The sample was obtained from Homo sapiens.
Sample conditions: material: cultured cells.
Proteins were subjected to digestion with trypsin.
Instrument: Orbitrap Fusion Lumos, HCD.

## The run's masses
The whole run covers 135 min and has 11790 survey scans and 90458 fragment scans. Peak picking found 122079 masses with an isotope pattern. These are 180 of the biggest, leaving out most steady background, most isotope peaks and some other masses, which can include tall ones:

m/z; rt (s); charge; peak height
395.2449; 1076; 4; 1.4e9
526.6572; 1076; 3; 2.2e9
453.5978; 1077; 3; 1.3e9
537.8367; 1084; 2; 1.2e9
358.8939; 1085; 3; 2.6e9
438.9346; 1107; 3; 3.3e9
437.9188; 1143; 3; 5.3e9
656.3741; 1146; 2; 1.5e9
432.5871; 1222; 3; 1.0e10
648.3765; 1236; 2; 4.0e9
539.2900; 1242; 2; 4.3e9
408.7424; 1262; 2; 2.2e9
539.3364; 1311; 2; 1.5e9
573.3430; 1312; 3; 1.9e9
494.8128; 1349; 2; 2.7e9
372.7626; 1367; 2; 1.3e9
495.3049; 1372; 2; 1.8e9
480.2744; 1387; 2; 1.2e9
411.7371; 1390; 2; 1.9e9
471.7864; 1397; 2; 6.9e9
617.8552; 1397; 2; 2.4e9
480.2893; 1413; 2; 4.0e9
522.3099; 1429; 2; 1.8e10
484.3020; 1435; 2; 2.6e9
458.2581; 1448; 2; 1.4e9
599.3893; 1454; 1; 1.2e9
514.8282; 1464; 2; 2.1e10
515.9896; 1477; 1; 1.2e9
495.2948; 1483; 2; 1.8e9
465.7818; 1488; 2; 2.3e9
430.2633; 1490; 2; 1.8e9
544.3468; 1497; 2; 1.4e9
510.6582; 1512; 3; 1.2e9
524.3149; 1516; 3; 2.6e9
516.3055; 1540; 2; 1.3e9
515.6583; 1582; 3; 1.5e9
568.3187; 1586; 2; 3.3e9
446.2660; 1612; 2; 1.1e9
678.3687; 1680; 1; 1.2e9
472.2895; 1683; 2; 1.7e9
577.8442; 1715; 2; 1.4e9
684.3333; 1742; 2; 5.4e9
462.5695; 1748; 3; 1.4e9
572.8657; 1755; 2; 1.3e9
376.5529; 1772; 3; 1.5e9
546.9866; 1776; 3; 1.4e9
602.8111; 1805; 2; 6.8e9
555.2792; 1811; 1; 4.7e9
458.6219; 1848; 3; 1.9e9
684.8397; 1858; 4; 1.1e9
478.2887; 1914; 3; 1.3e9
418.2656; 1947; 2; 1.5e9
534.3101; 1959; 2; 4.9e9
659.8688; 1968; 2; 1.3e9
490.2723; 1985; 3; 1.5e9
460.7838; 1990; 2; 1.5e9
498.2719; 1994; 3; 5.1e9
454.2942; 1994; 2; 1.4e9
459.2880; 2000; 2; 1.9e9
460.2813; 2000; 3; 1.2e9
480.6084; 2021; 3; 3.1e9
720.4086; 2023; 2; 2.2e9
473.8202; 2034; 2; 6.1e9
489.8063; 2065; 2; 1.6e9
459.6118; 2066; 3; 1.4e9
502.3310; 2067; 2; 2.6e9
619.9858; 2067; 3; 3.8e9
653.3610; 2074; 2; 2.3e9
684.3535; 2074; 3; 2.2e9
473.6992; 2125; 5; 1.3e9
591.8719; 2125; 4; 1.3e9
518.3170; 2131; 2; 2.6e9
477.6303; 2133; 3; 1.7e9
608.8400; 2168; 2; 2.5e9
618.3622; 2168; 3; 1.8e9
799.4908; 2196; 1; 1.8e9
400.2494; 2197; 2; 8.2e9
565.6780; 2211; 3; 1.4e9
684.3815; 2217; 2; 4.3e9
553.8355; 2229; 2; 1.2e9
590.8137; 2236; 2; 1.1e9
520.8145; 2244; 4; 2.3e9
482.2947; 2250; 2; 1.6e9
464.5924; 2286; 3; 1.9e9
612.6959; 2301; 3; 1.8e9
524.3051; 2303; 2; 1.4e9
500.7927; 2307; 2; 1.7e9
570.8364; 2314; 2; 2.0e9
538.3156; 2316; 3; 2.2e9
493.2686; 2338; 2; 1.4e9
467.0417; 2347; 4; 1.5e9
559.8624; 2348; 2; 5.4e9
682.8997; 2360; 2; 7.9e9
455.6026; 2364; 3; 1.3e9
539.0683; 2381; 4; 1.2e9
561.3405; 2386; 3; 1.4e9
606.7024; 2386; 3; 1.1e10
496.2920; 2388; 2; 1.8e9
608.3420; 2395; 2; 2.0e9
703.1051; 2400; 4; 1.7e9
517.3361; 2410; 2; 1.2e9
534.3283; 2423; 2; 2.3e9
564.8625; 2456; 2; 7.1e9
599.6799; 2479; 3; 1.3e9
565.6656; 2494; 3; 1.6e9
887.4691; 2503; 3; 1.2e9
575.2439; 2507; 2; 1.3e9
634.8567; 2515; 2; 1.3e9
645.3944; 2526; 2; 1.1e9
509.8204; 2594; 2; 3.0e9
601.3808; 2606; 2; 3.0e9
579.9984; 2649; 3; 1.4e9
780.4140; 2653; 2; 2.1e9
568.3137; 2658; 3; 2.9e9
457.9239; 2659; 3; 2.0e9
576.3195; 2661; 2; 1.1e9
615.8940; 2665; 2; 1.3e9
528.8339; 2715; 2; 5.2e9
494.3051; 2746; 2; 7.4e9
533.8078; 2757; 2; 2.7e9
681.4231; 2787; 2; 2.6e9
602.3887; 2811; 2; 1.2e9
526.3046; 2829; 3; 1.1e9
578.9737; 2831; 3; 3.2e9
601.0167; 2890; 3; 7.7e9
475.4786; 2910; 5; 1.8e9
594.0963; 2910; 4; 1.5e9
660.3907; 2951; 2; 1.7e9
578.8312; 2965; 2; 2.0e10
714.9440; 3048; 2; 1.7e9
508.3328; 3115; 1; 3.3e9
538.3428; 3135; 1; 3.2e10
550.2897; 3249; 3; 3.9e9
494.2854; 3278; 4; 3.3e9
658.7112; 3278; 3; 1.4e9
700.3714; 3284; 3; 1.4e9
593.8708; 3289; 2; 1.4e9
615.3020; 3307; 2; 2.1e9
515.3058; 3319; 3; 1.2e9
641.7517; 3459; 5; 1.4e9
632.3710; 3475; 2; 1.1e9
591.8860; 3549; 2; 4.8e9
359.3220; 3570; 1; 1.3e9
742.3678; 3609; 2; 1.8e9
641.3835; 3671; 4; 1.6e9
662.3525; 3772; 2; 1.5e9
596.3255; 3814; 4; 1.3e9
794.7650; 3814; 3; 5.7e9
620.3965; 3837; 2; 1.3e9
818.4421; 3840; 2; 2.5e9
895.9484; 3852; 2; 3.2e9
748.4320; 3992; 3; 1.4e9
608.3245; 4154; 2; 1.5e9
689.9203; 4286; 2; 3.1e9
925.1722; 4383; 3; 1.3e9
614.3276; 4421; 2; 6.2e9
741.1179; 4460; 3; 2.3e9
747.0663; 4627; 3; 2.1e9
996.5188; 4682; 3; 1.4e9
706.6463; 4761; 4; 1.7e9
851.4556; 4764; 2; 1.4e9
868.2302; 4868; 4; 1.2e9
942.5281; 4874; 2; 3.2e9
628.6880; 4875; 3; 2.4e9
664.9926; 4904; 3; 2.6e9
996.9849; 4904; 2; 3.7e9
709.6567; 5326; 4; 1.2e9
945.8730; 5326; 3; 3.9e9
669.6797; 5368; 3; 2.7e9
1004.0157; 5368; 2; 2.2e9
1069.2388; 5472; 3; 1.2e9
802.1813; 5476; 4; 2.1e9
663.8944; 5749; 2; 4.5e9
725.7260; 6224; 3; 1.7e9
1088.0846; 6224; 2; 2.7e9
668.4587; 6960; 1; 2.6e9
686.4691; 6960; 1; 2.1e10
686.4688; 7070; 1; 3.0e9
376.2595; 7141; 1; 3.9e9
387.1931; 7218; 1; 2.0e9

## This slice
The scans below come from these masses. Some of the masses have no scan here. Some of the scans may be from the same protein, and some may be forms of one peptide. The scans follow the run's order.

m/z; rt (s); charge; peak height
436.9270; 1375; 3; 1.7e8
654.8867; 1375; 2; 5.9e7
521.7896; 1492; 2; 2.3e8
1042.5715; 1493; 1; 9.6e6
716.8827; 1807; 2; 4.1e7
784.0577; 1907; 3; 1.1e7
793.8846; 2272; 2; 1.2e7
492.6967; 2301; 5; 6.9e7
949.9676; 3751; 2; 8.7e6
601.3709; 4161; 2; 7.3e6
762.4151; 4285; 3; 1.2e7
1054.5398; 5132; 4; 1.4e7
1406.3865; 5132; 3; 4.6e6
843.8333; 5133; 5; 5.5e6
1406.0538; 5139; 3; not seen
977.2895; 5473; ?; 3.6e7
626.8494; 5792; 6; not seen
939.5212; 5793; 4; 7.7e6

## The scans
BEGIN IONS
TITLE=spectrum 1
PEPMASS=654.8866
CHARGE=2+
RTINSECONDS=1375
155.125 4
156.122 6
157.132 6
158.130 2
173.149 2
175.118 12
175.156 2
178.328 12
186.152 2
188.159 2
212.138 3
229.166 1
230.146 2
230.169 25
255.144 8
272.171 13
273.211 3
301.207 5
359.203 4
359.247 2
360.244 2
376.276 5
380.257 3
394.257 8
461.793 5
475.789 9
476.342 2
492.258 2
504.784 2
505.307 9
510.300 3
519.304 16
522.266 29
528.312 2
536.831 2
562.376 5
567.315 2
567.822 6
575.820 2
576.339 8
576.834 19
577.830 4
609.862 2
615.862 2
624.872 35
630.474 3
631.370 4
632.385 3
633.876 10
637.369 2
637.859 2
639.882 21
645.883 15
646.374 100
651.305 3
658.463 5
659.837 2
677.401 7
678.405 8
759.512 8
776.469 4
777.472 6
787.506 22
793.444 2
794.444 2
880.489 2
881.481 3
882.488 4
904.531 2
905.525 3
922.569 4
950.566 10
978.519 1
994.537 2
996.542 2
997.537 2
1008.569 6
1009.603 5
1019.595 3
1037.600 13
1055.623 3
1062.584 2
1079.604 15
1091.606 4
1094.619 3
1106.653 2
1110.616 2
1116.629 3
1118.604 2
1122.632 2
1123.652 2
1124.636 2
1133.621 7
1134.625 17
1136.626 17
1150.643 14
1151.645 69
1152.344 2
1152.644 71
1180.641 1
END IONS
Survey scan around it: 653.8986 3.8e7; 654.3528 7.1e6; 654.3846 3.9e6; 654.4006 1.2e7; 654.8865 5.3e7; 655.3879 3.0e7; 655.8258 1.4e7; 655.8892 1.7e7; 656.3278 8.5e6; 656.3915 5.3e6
Labelled peaks: y1 +R 175.12, y2 +P 272.17, y3 +S 359.20, y4 +Y 522.27, y5 +E 651.31, y6 +K[TMT6plex] 1008.57, y6 2+ 504.78, b1 +[TMT6plex]-A 301.21, b2 +K[TMT6plex] 658.46, b3 +E 787.51, b4 +Y 950.57, b4 2+ 475.79, b5 +S 1037.60, b5 2+ 519.30, y2-NH3 255.14, b5-H2O 1019.60, b5-H2O 2+ 510.30, a1 273.21, a2 630.47, a3 759.51, a4 922.57, a5 1009.60, precursor-H2O 2+ 645.88, precursor-NH3 2+ 646.37, tag ion 230.17
Peptide: [TMT6plex]-AK[TMT6plex]EYSPR
Chance of being right: 0.99
Protein: Holocytochrome c-type synthase (HCCS, P53701)

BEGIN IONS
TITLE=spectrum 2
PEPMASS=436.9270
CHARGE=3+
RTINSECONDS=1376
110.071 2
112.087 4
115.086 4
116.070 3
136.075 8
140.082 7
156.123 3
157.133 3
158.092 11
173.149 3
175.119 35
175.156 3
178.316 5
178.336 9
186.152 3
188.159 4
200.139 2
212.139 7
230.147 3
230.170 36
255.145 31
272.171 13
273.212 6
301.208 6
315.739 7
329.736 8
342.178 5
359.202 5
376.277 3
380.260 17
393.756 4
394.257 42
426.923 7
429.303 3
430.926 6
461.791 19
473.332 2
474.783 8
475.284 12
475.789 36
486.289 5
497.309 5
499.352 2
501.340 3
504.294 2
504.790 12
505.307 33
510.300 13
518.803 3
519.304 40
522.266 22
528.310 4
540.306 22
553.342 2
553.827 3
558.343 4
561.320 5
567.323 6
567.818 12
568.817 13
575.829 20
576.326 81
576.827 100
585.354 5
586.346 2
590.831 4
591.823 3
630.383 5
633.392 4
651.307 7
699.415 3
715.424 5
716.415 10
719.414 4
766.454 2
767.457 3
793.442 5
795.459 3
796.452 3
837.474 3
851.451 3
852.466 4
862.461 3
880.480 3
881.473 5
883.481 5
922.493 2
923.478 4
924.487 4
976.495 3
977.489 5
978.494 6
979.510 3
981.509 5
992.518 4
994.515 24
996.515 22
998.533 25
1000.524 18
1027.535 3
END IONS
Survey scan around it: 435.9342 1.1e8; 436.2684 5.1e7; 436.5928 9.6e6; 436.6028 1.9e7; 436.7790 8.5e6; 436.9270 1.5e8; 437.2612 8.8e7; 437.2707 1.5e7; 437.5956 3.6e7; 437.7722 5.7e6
Same neutral mass as scan 1, in a different charge state and at about the same time. Shared peaks include scan 1's b4 2+, b5 2+, y1, y2, y3, y4, y5 and y6 2+.
Labelled peaks: y1 +R 175.12, y2 +P 272.17, y3 +S 359.20, y4 +Y 522.27, y5 +E 651.31, y6 2+ +K[TMT6plex] 504.79, b1 +[TMT6plex]-A 301.21, b2 2+ +K[TMT6plex] 329.74, b3 2+ +E 394.26, b4 2+ +Y 475.79, b5 2+ +S 519.30, y1-NH3 158.09, y2-NH3 255.15, y3-NH3 342.18, b5-H2O 2+ 510.30, a1 273.21, precursor-H2O 3+ 430.93, immonium R-NH3 112.09, immonium Y 136.08, tag ion 230.17
Peptide: [TMT6plex]-AK[TMT6plex]EYSPR
Chance of being right: 0.99
Protein: Holocytochrome c-type synthase (HCCS, P53701)

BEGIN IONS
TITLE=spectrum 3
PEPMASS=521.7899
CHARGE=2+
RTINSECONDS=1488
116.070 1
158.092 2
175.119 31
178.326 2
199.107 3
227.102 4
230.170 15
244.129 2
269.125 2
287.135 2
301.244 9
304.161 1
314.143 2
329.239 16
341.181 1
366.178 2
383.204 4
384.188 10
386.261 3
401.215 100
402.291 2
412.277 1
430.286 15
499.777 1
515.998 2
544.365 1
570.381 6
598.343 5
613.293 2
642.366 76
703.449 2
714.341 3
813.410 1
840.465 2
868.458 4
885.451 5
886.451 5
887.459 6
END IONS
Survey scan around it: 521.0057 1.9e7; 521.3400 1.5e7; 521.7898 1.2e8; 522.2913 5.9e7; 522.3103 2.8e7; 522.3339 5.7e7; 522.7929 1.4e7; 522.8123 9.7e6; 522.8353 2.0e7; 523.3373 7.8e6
Labelled peaks: y1 +R 175.12, y2 +E 304.16, y3 +P 401.22, y5 +PD 613.29, y6 +T 714.34, b1 +[TMT6plex]-V 329.24, b2 +T 430.29, b4 +PD 642.37, b6 +PE 868.46, y1-NH3 158.09, y2-NH3 287.14, y3-H2O 383.20, y3-NH3 384.19, b2-H2O 412.28, a1 301.24, a2 402.29, a6 840.47, TP internal 199.11, PE internal 227.10, tag ion 230.17
Peptide: [TMT6plex]-VTPDPER
Chance of being right: 0.98
Protein: Signal recognition particle subunit SRP72 (SRP72, O76094)

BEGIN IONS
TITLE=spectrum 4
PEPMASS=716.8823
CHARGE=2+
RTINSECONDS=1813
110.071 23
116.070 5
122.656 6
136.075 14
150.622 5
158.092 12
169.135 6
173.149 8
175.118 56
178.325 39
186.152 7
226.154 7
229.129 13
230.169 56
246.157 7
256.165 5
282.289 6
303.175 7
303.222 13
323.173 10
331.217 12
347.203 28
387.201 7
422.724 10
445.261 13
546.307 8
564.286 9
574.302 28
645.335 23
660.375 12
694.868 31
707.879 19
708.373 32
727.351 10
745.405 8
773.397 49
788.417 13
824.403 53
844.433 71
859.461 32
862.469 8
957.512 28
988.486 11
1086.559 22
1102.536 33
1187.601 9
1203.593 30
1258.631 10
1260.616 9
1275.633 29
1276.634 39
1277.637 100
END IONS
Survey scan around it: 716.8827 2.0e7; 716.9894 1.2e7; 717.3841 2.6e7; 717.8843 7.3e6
Labelled peaks: y1 +R 175.12, y2 +A 246.16, y3 +T 347.20, y6 +AIE 660.38, y7 +Q 788.42, y8 +A 859.46, y10 +NE 1102.54, b1 +[TMT6plex]-T 331.22, b2 +N 445.26, b3 +E 574.30, b4 +A 645.34, b5 +Q 773.40, b6 +A 844.43, b7 +I 957.51, b8 +E 1086.56, b9 +T 1187.60, b10 +A 1258.63, y1-NH3 158.09, y2-NH3 229.13, a1 303.22, a3 546.31, a5 745.41, precursor-H2O 2+ 707.88, precursor-NH3 2+ 708.37, tag ion 230.17
Peptide: [TMT6plex]-TNEAQAIETAR
Chance of being right: 0.99
Protein: Ubiquitin-conjugating enzyme E2 N (UBE2N, P61088) (or a close relative)

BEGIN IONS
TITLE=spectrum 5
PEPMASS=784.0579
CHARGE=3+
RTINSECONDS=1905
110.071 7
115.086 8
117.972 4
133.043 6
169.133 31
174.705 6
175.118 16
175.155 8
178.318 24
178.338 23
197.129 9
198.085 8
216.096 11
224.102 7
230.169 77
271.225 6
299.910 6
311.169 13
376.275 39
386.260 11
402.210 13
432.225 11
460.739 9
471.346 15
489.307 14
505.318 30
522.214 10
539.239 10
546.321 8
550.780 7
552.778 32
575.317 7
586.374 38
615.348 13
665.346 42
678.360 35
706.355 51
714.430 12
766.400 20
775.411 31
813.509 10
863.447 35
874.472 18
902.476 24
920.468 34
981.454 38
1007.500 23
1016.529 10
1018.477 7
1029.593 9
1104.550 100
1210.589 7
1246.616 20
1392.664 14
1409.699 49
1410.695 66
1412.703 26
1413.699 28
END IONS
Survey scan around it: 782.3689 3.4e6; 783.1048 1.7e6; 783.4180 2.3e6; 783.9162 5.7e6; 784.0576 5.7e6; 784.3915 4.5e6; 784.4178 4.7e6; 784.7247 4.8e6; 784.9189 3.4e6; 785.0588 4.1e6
Labelled peaks: y1 +K[TMT6plex] 376.28, y2 +E 505.32, y3 +C[Carbamidomethyl] 665.35, y4 +T 766.40, y5 +P 863.45, y5 2+ 432.23, y6 +G 920.47, y6 2+ 460.74, y7 +S 1007.50, y8 +P 1104.55, y8 2+ 552.78, b2 +MK[TMT6plex] 489.31, b3 +G 546.32, b4 +C[Carbamidomethyl] 706.36, b5 2+ +P 402.21, b6 +V 902.48, b7 +N 1016.53, b9 +TE 1246.62, b8-NH3 2+ 550.78, a4 678.36, PV-CO internal 169.13, PV internal 197.13, NT-H2O internal 198.09, NT internal 216.10, PVN internal 311.17, K[TMT6plex]GC[Carbamidomethyl] internal 575.32, immonium C(cam) 133.04, tag ion 230.17
Peptide: MK[TMT6plex]GC[Carbamidomethyl]PVNTEPSGPTC[Carbamidomethyl]EK[TMT6plex]
Chance of being right: 0.99
Protein: Holocytochrome c-type synthase (HCCS, P53701)

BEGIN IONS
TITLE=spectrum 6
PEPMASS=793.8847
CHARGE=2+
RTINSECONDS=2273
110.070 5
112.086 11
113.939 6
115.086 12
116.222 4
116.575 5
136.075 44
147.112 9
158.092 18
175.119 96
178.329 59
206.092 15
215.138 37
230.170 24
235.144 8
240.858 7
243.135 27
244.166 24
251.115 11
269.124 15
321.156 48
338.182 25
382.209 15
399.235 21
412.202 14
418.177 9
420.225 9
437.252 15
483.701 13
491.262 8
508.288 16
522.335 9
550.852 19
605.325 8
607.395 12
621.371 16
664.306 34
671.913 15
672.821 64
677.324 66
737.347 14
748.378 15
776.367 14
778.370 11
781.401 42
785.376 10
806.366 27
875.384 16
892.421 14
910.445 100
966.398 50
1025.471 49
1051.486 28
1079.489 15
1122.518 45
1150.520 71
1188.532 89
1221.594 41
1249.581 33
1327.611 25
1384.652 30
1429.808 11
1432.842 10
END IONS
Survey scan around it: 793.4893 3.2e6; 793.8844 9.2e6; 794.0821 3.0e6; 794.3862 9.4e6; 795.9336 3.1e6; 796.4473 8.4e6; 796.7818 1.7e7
Labelled peaks: y1 +R 175.12, y2 +Y 338.18, y3 +V 437.25, y4 +A 508.29, y5 +L 621.37, y6 +C[Carbamidomethyl] 781.40, y7 +E 910.45, y8 +D 1025.47, y9 +Y 1188.53, y10 2+ +R 672.82, y11 2+ +E 737.35, b2 +LE 243.14, b3 +R 399.24, b5 +YD 677.32, b6 +E 806.37, b7 +C[Carbamidomethyl] 966.40, b7 2+ 483.70, b8 +L 1079.49, b9 +A 1150.52, b10 +V 1249.58, y1-NH3 158.09, y2-NH3 321.16, y3-NH3 420.23, y4-NH3 491.26, y10-NH3 1327.61, y10-NH3 2+ 664.31, b3-NH3 382.21, a2 215.14, a6 778.37, a8 1051.49, a9 1122.52, a10 1221.59, precursor-NH3 2+ 785.38, immonium R-NH3 112.09, immonium Y 136.08
Peptide: LERYDEC[Carbamidomethyl]LAVYR
Chance of being right: 0.99
Protein: Signal recognition particle subunit SRP72 (SRP72, O76094)

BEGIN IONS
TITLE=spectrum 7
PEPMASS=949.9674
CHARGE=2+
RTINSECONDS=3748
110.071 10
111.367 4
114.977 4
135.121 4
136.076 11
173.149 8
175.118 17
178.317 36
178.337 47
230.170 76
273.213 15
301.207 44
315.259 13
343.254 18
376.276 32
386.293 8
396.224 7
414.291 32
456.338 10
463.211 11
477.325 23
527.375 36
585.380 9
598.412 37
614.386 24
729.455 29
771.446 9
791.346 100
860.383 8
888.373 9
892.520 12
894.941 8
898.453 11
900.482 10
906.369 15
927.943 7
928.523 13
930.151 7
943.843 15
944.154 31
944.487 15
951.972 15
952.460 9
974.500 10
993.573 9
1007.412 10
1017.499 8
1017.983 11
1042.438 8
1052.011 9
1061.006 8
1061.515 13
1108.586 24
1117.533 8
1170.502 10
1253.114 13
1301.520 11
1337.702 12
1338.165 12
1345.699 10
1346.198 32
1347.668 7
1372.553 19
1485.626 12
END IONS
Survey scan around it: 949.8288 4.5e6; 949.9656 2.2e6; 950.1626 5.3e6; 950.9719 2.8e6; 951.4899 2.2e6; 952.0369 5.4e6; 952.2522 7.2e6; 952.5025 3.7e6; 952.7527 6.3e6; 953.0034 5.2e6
Labelled peaks: y1 +R 175.12, y3 +QC[Carbamidomethyl] 463.21, y6 +QAE 791.35, y7 +N[Deamidated] 906.37, y8 +T 1007.41, y9 +Y 1170.50, y10 +M 1301.52, y11 +A 1372.55, y12 +L 1485.63, b1 +[TMT6plex]-A 301.21, b2 +L 414.29, b3 +L 527.38, b4 +A 598.41, b5 +M 729.46, b6 +Y 892.52, b7 +T 993.57, b8 +N[Deamidated] 1108.59, y7-H2O 888.37, a1 273.21, a2 386.29, immonium Y 136.08, tag ion 230.17
Peptide: [TMT6plex]-ALLAMYTN[Deamidated]QAEQC[Carbamidomethyl]R
Chance of being right: 0.99
Protein: Signal recognition particle subunit SRP72 (SRP72, O76094)

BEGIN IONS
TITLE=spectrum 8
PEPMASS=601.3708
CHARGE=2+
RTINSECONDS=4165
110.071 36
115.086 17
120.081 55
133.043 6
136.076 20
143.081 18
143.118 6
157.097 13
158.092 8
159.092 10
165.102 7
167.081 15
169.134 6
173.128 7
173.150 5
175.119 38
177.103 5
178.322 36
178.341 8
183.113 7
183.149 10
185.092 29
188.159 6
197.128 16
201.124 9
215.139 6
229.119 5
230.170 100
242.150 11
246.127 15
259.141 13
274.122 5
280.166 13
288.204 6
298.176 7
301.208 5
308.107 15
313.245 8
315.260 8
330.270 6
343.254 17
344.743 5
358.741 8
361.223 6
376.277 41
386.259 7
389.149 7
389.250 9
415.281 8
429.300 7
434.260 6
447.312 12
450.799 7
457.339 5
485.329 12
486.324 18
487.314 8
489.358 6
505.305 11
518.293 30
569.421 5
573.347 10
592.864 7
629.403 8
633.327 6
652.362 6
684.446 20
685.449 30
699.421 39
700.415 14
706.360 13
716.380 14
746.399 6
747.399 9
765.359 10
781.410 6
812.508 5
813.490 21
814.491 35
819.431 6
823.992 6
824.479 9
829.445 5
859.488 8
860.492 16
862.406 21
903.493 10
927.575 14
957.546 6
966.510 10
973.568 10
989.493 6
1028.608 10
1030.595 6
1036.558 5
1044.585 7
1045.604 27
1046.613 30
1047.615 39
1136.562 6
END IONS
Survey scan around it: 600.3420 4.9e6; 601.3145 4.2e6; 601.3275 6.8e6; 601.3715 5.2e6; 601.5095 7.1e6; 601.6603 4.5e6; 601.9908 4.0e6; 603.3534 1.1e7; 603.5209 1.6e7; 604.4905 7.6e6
Labelled peaks: y1 +R 175.12, y3 +IT 389.25, y4 +E 518.29, y5 +D 633.33, y6 +L 746.40, y7 +L 859.49, b1 +[TMT6plex]-L 343.25, b3 +LL 569.42, b4 +D 684.45, b5 +E 813.49, y1-NH3 158.09, y2-NH3 259.14, a1 315.26, precursor-NH3 2+ 592.86, tag ion 230.17
Peptide: [TMT6plex]-LLLDEITR
Chance of being right: 0.90
Protein: E3 ubiquitin-protein ligase RNF213 (RNF213, Q63HN8)

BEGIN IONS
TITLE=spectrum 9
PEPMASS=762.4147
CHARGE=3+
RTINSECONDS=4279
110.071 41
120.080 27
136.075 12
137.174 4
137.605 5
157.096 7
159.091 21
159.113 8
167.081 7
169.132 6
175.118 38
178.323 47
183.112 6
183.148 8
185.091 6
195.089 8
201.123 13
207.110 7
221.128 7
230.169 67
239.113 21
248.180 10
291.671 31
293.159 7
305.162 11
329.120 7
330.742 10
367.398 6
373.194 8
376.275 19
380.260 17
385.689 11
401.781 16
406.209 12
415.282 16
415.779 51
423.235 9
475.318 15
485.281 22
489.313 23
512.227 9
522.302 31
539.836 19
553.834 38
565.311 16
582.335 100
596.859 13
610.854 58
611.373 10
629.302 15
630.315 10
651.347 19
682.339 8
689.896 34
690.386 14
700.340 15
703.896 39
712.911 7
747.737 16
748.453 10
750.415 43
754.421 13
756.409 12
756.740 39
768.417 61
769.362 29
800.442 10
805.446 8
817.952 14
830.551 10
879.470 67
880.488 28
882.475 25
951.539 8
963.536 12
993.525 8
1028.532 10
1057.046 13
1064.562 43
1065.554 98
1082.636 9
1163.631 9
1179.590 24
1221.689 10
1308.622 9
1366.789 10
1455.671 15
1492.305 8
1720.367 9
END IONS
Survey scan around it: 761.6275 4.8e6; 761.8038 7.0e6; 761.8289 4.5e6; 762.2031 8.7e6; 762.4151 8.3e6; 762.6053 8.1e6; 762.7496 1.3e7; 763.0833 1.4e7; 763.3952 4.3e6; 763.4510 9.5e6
Labelled peaks: y1 +R 175.12, y3 +TF 423.24, y4 +V 522.30, y5 +E 651.35, y6 +V 750.42, y9 +NWE 1179.59, y10 +E 1308.62, b3 2+ +[TMT6plex]-TK[TMT6plex]A 380.26, b4 +A 830.55, b4 2+ 415.78, b5 2+ +F 489.31, b6 2+ +E 553.83, b7 2+ +N 610.85, b8 2+ +W 703.90, b9 2+ +E 768.42, b10 2+ +V 817.95, b11 2+ +E 882.48, y2-NH3 305.16, y3-NH3 406.21, precursor-H2O 3+ 756.41, precursor-NH3 3+ 756.74, VT-H2O internal 183.11, VT internal 201.12, immonium F 120.08, immonium W 159.09, tag ion 230.17
Peptide: [TMT6plex]-TK[TMT6plex]AAFENWEVEVTFR
Chance of being right: 0.99
Protein: Protein ERGIC-53 (LMAN1, P49257)

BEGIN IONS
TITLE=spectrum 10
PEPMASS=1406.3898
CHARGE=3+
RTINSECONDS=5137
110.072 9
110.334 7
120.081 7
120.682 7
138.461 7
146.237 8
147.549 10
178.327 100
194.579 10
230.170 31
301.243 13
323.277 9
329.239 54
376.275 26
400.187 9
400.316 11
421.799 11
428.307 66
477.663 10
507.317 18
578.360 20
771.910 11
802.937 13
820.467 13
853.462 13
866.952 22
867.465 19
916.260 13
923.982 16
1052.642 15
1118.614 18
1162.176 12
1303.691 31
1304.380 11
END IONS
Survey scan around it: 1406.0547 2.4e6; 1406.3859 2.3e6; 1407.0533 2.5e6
Labelled peaks: y1 +K[TMT6plex] 376.28, y2 +M 507.32, y3 +A 578.36, y5 +NQ 820.47, y8 +GQL 1118.61, y10 +GQ 1303.69, b1 +[TMT6plex]-V 329.24, b2 +V 428.31, b14 2+ 866.95, a1 301.24, a2 400.32, immonium H 110.07, tag ion 230.17
Peptide: [TMT6plex]-VVPENLGLQEGTHELC[Carbamidomethyl]YNTAC[Carbamidomethyl]ALIGQGQLNQAMK[TMT6plex] with an M+2 precursor
Chance of being right: 0.85
Protein: Signal recognition particle subunit SRP72 (SRP72, O76094)

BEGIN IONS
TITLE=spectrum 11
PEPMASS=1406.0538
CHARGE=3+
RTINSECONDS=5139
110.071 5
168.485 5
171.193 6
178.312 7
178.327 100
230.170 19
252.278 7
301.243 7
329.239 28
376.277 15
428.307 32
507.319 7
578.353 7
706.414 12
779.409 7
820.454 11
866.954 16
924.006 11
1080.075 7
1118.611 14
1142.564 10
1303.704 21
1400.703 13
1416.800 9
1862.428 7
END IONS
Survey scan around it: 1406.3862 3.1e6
Labelled peaks: y1 +K[TMT6plex] 376.28, y2 +M 507.32, y3 +A 578.35, y4 +Q 706.41, y5 +N 820.45, y8 +GQL 1118.61, y10 +GQ 1303.70, y11 +I 1416.80, b1 +[TMT6plex]-V 329.24, b2 +V 428.31, b14 2+ 866.95, a1 301.24, immonium H 110.07, tag ion 230.17
Peptide: [TMT6plex]-VVPENLGLQEGTHELC[Carbamidomethyl]YNTAC[Carbamidomethyl]ALIGQGQLNQAMK[TMT6plex] with an M+1 precursor
Chance of being right: 0.85
Protein: Signal recognition particle subunit SRP72 (SRP72, O76094)

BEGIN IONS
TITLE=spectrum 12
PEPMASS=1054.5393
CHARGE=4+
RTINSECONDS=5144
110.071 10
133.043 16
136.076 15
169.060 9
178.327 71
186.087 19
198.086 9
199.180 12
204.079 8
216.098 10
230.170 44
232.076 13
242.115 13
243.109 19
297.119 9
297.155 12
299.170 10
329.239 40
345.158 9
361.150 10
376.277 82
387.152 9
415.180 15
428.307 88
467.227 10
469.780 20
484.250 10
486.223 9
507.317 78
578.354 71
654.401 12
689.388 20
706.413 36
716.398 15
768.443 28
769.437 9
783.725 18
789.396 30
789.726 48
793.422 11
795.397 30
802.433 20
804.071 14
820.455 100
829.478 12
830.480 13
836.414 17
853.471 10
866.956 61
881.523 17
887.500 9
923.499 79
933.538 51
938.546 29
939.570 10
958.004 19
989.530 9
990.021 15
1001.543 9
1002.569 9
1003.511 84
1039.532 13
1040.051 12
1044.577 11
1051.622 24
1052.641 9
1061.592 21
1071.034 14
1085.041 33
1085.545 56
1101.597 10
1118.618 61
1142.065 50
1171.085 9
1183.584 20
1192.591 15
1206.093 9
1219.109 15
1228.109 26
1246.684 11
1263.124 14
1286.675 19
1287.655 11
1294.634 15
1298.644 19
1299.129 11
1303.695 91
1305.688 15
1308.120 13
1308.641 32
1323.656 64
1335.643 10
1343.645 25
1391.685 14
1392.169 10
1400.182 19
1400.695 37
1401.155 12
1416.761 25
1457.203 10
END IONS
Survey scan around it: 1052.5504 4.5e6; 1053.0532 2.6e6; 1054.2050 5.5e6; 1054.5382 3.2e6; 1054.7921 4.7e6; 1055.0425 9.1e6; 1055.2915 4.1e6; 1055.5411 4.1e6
Labelled peaks: y1 +K[TMT6plex] 376.28, y2 +M 507.32, y3 +A 578.35, y4 +Q 706.41, y5 +N 820.46, y6 +L 933.54, y7 +Q 1061.59, y8 +G 1118.62, y9 +Q 1246.68, y10 +G 1303.70, y11 +I 1416.76, b1 +[TMT6plex]-V 329.24, b2 +V 428.31, b4 +PE 654.40, b5 +N 768.44, b6 +L 881.52, b7 +G 938.55, b8 +L 1051.62, b13 2+ 802.43, b14 2+ +E 866.96, b15 2+ +L 923.50, b16 2+ +C[Carbamidomethyl] 1003.51, b17 2+ +Y 1085.04, b18 2+ +N 1142.07, b19 2+ +T 1192.59, b20 2+ +A 1228.11, b21 2+ +C[Carbamidomethyl] 1308.12, b22 2+ +A 1343.65, b23 2+ +L 1400.18, y4-NH3 689.39, y7-NH3 1044.58, y8-NH3 1101.60, y10-NH3 1286.68, y16-H2O 2+ 958.00, b13-H2O 2+ 793.42, b19-H2O 2+ 1183.58, b20-H2O 2+ 1219.11, b21-H2O 2+ 1299.13, b23-NH3 2+ 1391.69, GQ internal 186.09, NT-H2O internal 198.09, AC[Carbamidomethyl]-CO internal 204.08, NT internal 216.10, AC[Carbamidomethyl] internal 232.08, NQ internal 243.11, GLQ internal 299.17, C[Carbamidomethyl]AL internal 345.16, QLNQ internal 484.25, immonium H 110.07, immonium C(cam) 133.04, immonium Y 136.08, tag ion 230.17, b17 2+ iso1 1085.55, b23 2+ iso1 1400.70
Peptide: [TMT6plex]-VVPENLGLQEGTHELC[Carbamidomethyl]YNTAC[Carbamidomethyl]ALIGQGQLNQAMK[TMT6plex]
Chance of being right: 0.99
Protein: Signal recognition particle subunit SRP72 (SRP72, O76094)

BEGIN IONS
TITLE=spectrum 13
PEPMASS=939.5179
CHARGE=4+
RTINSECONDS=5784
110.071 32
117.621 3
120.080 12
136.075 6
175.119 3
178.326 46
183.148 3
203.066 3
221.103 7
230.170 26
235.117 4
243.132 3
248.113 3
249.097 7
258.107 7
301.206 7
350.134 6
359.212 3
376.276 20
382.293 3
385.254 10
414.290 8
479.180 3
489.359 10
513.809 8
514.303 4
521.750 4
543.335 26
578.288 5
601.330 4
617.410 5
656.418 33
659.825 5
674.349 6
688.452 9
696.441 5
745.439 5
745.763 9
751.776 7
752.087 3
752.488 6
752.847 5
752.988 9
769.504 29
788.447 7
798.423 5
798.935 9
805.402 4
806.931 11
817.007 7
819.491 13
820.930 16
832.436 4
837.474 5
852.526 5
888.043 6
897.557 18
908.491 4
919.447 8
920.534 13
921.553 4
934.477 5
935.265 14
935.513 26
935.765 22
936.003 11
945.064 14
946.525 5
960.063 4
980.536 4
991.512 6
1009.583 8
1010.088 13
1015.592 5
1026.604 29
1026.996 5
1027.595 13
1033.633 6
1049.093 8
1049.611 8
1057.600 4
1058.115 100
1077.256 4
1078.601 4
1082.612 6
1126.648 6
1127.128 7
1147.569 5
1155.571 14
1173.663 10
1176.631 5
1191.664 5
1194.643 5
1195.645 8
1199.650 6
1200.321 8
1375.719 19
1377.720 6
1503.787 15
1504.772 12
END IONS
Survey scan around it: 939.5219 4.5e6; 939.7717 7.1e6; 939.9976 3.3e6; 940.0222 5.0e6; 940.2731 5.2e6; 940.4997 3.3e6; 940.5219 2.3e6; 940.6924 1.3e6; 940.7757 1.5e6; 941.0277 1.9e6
Labelled peaks: y1 +K[TMT6plex] 376.28, y2 +L 489.36, y3 +Q 617.41, y4 +A 688.45, y5 +M 819.49, y6 +T 920.53, y7 +L 1033.63, y9 2+ +IK[TMT6plex] 752.49, y10 2+ +E 817.01, y11 2+ +A 852.53, y12 2+ +A 888.04, y13 2+ +N 945.06, y14 2+ +E 1009.58, y15 2+ +P 1058.12, y16 2+ +H 1126.65, b1 +[TMT6plex]-A 301.21, b2 +I 414.29, b3 +E 543.34, b4 +L 656.42, b5 +L 769.50, b6 +Q 897.56, b7 +E 1026.60, b8 +F 1173.66, b10 +SD 1375.72, b11 +Q 1503.79, b12 2+ +H 820.93, y15-H2O 2+ 1049.09, y15-NH3 2+ 1049.61, precursor-NH3 4+ 935.27, SD internal 203.07, HP internal 235.12, IE internal 243.13, QE internal 258.11, FSD internal 350.13, immonium H 110.07, immonium F 120.08, tag ion 230.17, y9 2+ iso1 752.99, precursor-NH3 4+ iso1 935.51, precursor-NH3 4+ iso2 935.77, y14 2+ iso1 1010.09
Peptide: [TMT6plex]-AIELLQEFSDQHPENAAEIK[TMT6plex]LTMAQLK[TMT6plex]
Chance of being right: 0.99
Protein: Signal recognition particle subunit SRP72 (SRP72, O76094)

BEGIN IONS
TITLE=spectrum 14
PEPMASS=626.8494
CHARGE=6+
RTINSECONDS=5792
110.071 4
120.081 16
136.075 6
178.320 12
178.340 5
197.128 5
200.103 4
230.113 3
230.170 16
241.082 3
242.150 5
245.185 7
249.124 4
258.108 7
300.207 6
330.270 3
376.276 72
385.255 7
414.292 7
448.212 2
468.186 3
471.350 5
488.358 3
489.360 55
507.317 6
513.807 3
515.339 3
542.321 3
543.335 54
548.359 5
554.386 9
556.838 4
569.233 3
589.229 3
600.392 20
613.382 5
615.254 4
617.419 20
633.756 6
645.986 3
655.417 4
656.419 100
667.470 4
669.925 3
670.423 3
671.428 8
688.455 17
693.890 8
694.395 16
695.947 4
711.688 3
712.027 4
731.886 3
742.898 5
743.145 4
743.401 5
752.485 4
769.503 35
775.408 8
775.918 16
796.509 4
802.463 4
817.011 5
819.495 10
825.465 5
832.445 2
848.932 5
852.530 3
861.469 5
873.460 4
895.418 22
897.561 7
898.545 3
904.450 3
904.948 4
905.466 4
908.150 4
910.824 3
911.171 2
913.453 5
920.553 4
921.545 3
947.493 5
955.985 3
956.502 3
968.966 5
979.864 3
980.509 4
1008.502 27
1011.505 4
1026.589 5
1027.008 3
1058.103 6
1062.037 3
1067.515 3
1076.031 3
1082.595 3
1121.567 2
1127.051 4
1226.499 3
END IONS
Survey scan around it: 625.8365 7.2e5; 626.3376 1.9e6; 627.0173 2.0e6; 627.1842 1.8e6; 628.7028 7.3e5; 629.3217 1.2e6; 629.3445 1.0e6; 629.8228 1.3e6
Labelled peaks: y1 +K[TMT6plex] 376.28, y2 +L 489.36, y2 2+ 245.19, y3 +Q 617.42, y4 +A 688.46, y5 +M 819.50, y6 +T 920.55, y8 2+ +K[TMT6plex]L 695.95, y9 2+ +I 752.49, y10 2+ +E 817.01, y11 2+ +A 852.53, y19 3+ 861.47, b2 +[TMT6plex]-AI 414.29, b3 +E 543.34, b4 +L 656.42, b5 +L 769.50, b6 +Q 897.56, b17 2+ 1062.04, b20 3+ +EIK[TMT6plex] 908.15, y2-H2O 471.35, y3-NH3 600.39, y4-NH3 671.43, y5-NH3 802.46, a3 515.34, AQ internal 200.10, QE-CO internal 230.11, LQ internal 242.15, QE internal 258.11, SDQH internal 468.19, immonium H 110.07, immonium F 120.08, tag ion 230.17
Peptide: [TMT6plex]-AIELLQEFSDQHPENAAEIK[TMT6plex]LTMAQLK[TMT6plex] with an M+1 precursor
Chance of being right: 0.90
Protein: Signal recognition particle subunit SRP72 (SRP72, O76094)

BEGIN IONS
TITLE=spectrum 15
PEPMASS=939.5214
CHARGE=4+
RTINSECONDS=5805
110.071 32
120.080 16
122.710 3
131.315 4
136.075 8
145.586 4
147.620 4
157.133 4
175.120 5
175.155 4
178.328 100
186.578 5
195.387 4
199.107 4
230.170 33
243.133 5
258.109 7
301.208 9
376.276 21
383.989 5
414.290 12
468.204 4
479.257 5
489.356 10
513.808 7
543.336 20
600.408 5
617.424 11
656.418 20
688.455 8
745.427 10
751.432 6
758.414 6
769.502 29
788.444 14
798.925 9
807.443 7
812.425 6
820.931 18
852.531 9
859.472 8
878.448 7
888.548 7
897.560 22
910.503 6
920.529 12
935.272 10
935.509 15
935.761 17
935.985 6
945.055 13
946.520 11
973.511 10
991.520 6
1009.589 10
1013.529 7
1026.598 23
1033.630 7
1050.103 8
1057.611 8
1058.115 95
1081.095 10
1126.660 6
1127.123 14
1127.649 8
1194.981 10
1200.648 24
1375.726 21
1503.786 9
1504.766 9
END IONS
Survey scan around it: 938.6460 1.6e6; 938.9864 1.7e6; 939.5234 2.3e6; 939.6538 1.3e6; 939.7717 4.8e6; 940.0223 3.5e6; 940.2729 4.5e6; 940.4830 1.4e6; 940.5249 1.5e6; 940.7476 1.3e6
Same precursor as scan 13 and at about the same time. Shared peaks include scan 13's y4, y6, y7, y11 2+, y13 2+, y14 2+, y15 2+ and y16 2+.
Labelled peaks: y1 +K[TMT6plex] 376.28, y2 +L 489.36, y3 +Q 617.42, y4 +A 688.46, y6 +TM 920.53, y7 +L 1033.63, y11 2+ 852.53, y13 2+ +NA 945.06, y14 2+ +E 1009.59, y15 2+ +P 1058.12, y16 2+ +H 1126.66, y16 3+ 751.43, y20 3+ 910.50, b1 +[TMT6plex]-A 301.21, b2 +I 414.29, b3 +E 543.34, b4 +L 656.42, b5 +L 769.50, b6 +Q 897.56, b7 +E 1026.60, b10 +FSD 1375.73, b11 +Q 1503.79, b12 2+ +H 820.93, b12-NH3 2+ 812.43, precursor-NH3 4+ 935.27, IE internal 243.13, QE internal 258.11, immonium H 110.07, immonium F 120.08, tag ion 230.17
Peptide: [TMT6plex]-AIELLQEFSDQHPENAAEIK[TMT6plex]LTMAQLK[TMT6plex]
Chance of being right: 0.99
Protein: Signal recognition particle subunit SRP72 (SRP72, O76094)

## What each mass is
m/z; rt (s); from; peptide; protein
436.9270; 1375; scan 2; [TMT6plex]-AK[TMT6plex]EYSPR; HCCS
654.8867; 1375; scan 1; [TMT6plex]-AK[TMT6plex]EYSPR; HCCS
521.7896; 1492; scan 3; [TMT6plex]-VTPDPER; SRP72
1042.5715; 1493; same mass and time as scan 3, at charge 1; [TMT6plex]-VTPDPER; SRP72
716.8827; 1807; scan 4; [TMT6plex]-TNEAQAIETAR; UBE2N (or a close relative)
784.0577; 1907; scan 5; MK[TMT6plex]GC[Carbamidomethyl]PVNTEPSGPTC[Carbamidomethyl]EK[TMT6plex]; HCCS
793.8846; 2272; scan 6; LERYDEC[Carbamidomethyl]LAVYR; SRP72
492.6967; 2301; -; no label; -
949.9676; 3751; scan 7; [TMT6plex]-ALLAMYTN[Deamidated]QAEQC[Carbamidomethyl]R; SRP72
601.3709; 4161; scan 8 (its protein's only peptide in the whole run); [TMT6plex]-LLLDEITR; RNF213 (rests on one peptide)
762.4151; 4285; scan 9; [TMT6plex]-TK[TMT6plex]AAFENWEVEVTFR; LMAN1
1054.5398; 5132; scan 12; [TMT6plex]-VVPENLGLQEGTHELC[Carbamidomethyl]YNTAC[Carbamidomethyl]ALIGQGQLNQAMK[TMT6plex]; SRP72
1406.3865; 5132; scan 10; [TMT6plex]-VVPENLGLQEGTHELC[Carbamidomethyl]YNTAC[Carbamidomethyl]ALIGQGQLNQAMK[TMT6plex] with an M+2 precursor; SRP72
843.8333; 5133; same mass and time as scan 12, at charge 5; [TMT6plex]-VVPENLGLQEGTHELC[Carbamidomethyl]YNTAC[Carbamidomethyl]ALIGQGQLNQAMK[TMT6plex]; SRP72
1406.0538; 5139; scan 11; [TMT6plex]-VVPENLGLQEGTHELC[Carbamidomethyl]YNTAC[Carbamidomethyl]ALIGQGQLNQAMK[TMT6plex] with an M+1 precursor; SRP72
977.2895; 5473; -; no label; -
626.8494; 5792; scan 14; [TMT6plex]-AIELLQEFSDQHPENAAEIK[TMT6plex]LTMAQLK[TMT6plex] with an M+1 precursor; SRP72
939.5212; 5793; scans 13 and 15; [TMT6plex]-AIELLQEFSDQHPENAAEIK[TMT6plex]LTMAQLK[TMT6plex]; SRP72

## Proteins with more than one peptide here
- Scans 1, 2 and 5: 2 peptides of Holocytochrome c-type synthase (HCCS, P53701). These scans cover residues 32-48 and 189-195 of its 268 residues.
- Scans 3, 6, 7, 10, 11, 12, 13, 14 and 15: 5 peptides of Signal recognition particle subunit SRP72 (SRP72, O76094). These scans cover residues 122-133, 164-197, 311-324, 357-383 and 570-576 of its 671 residues.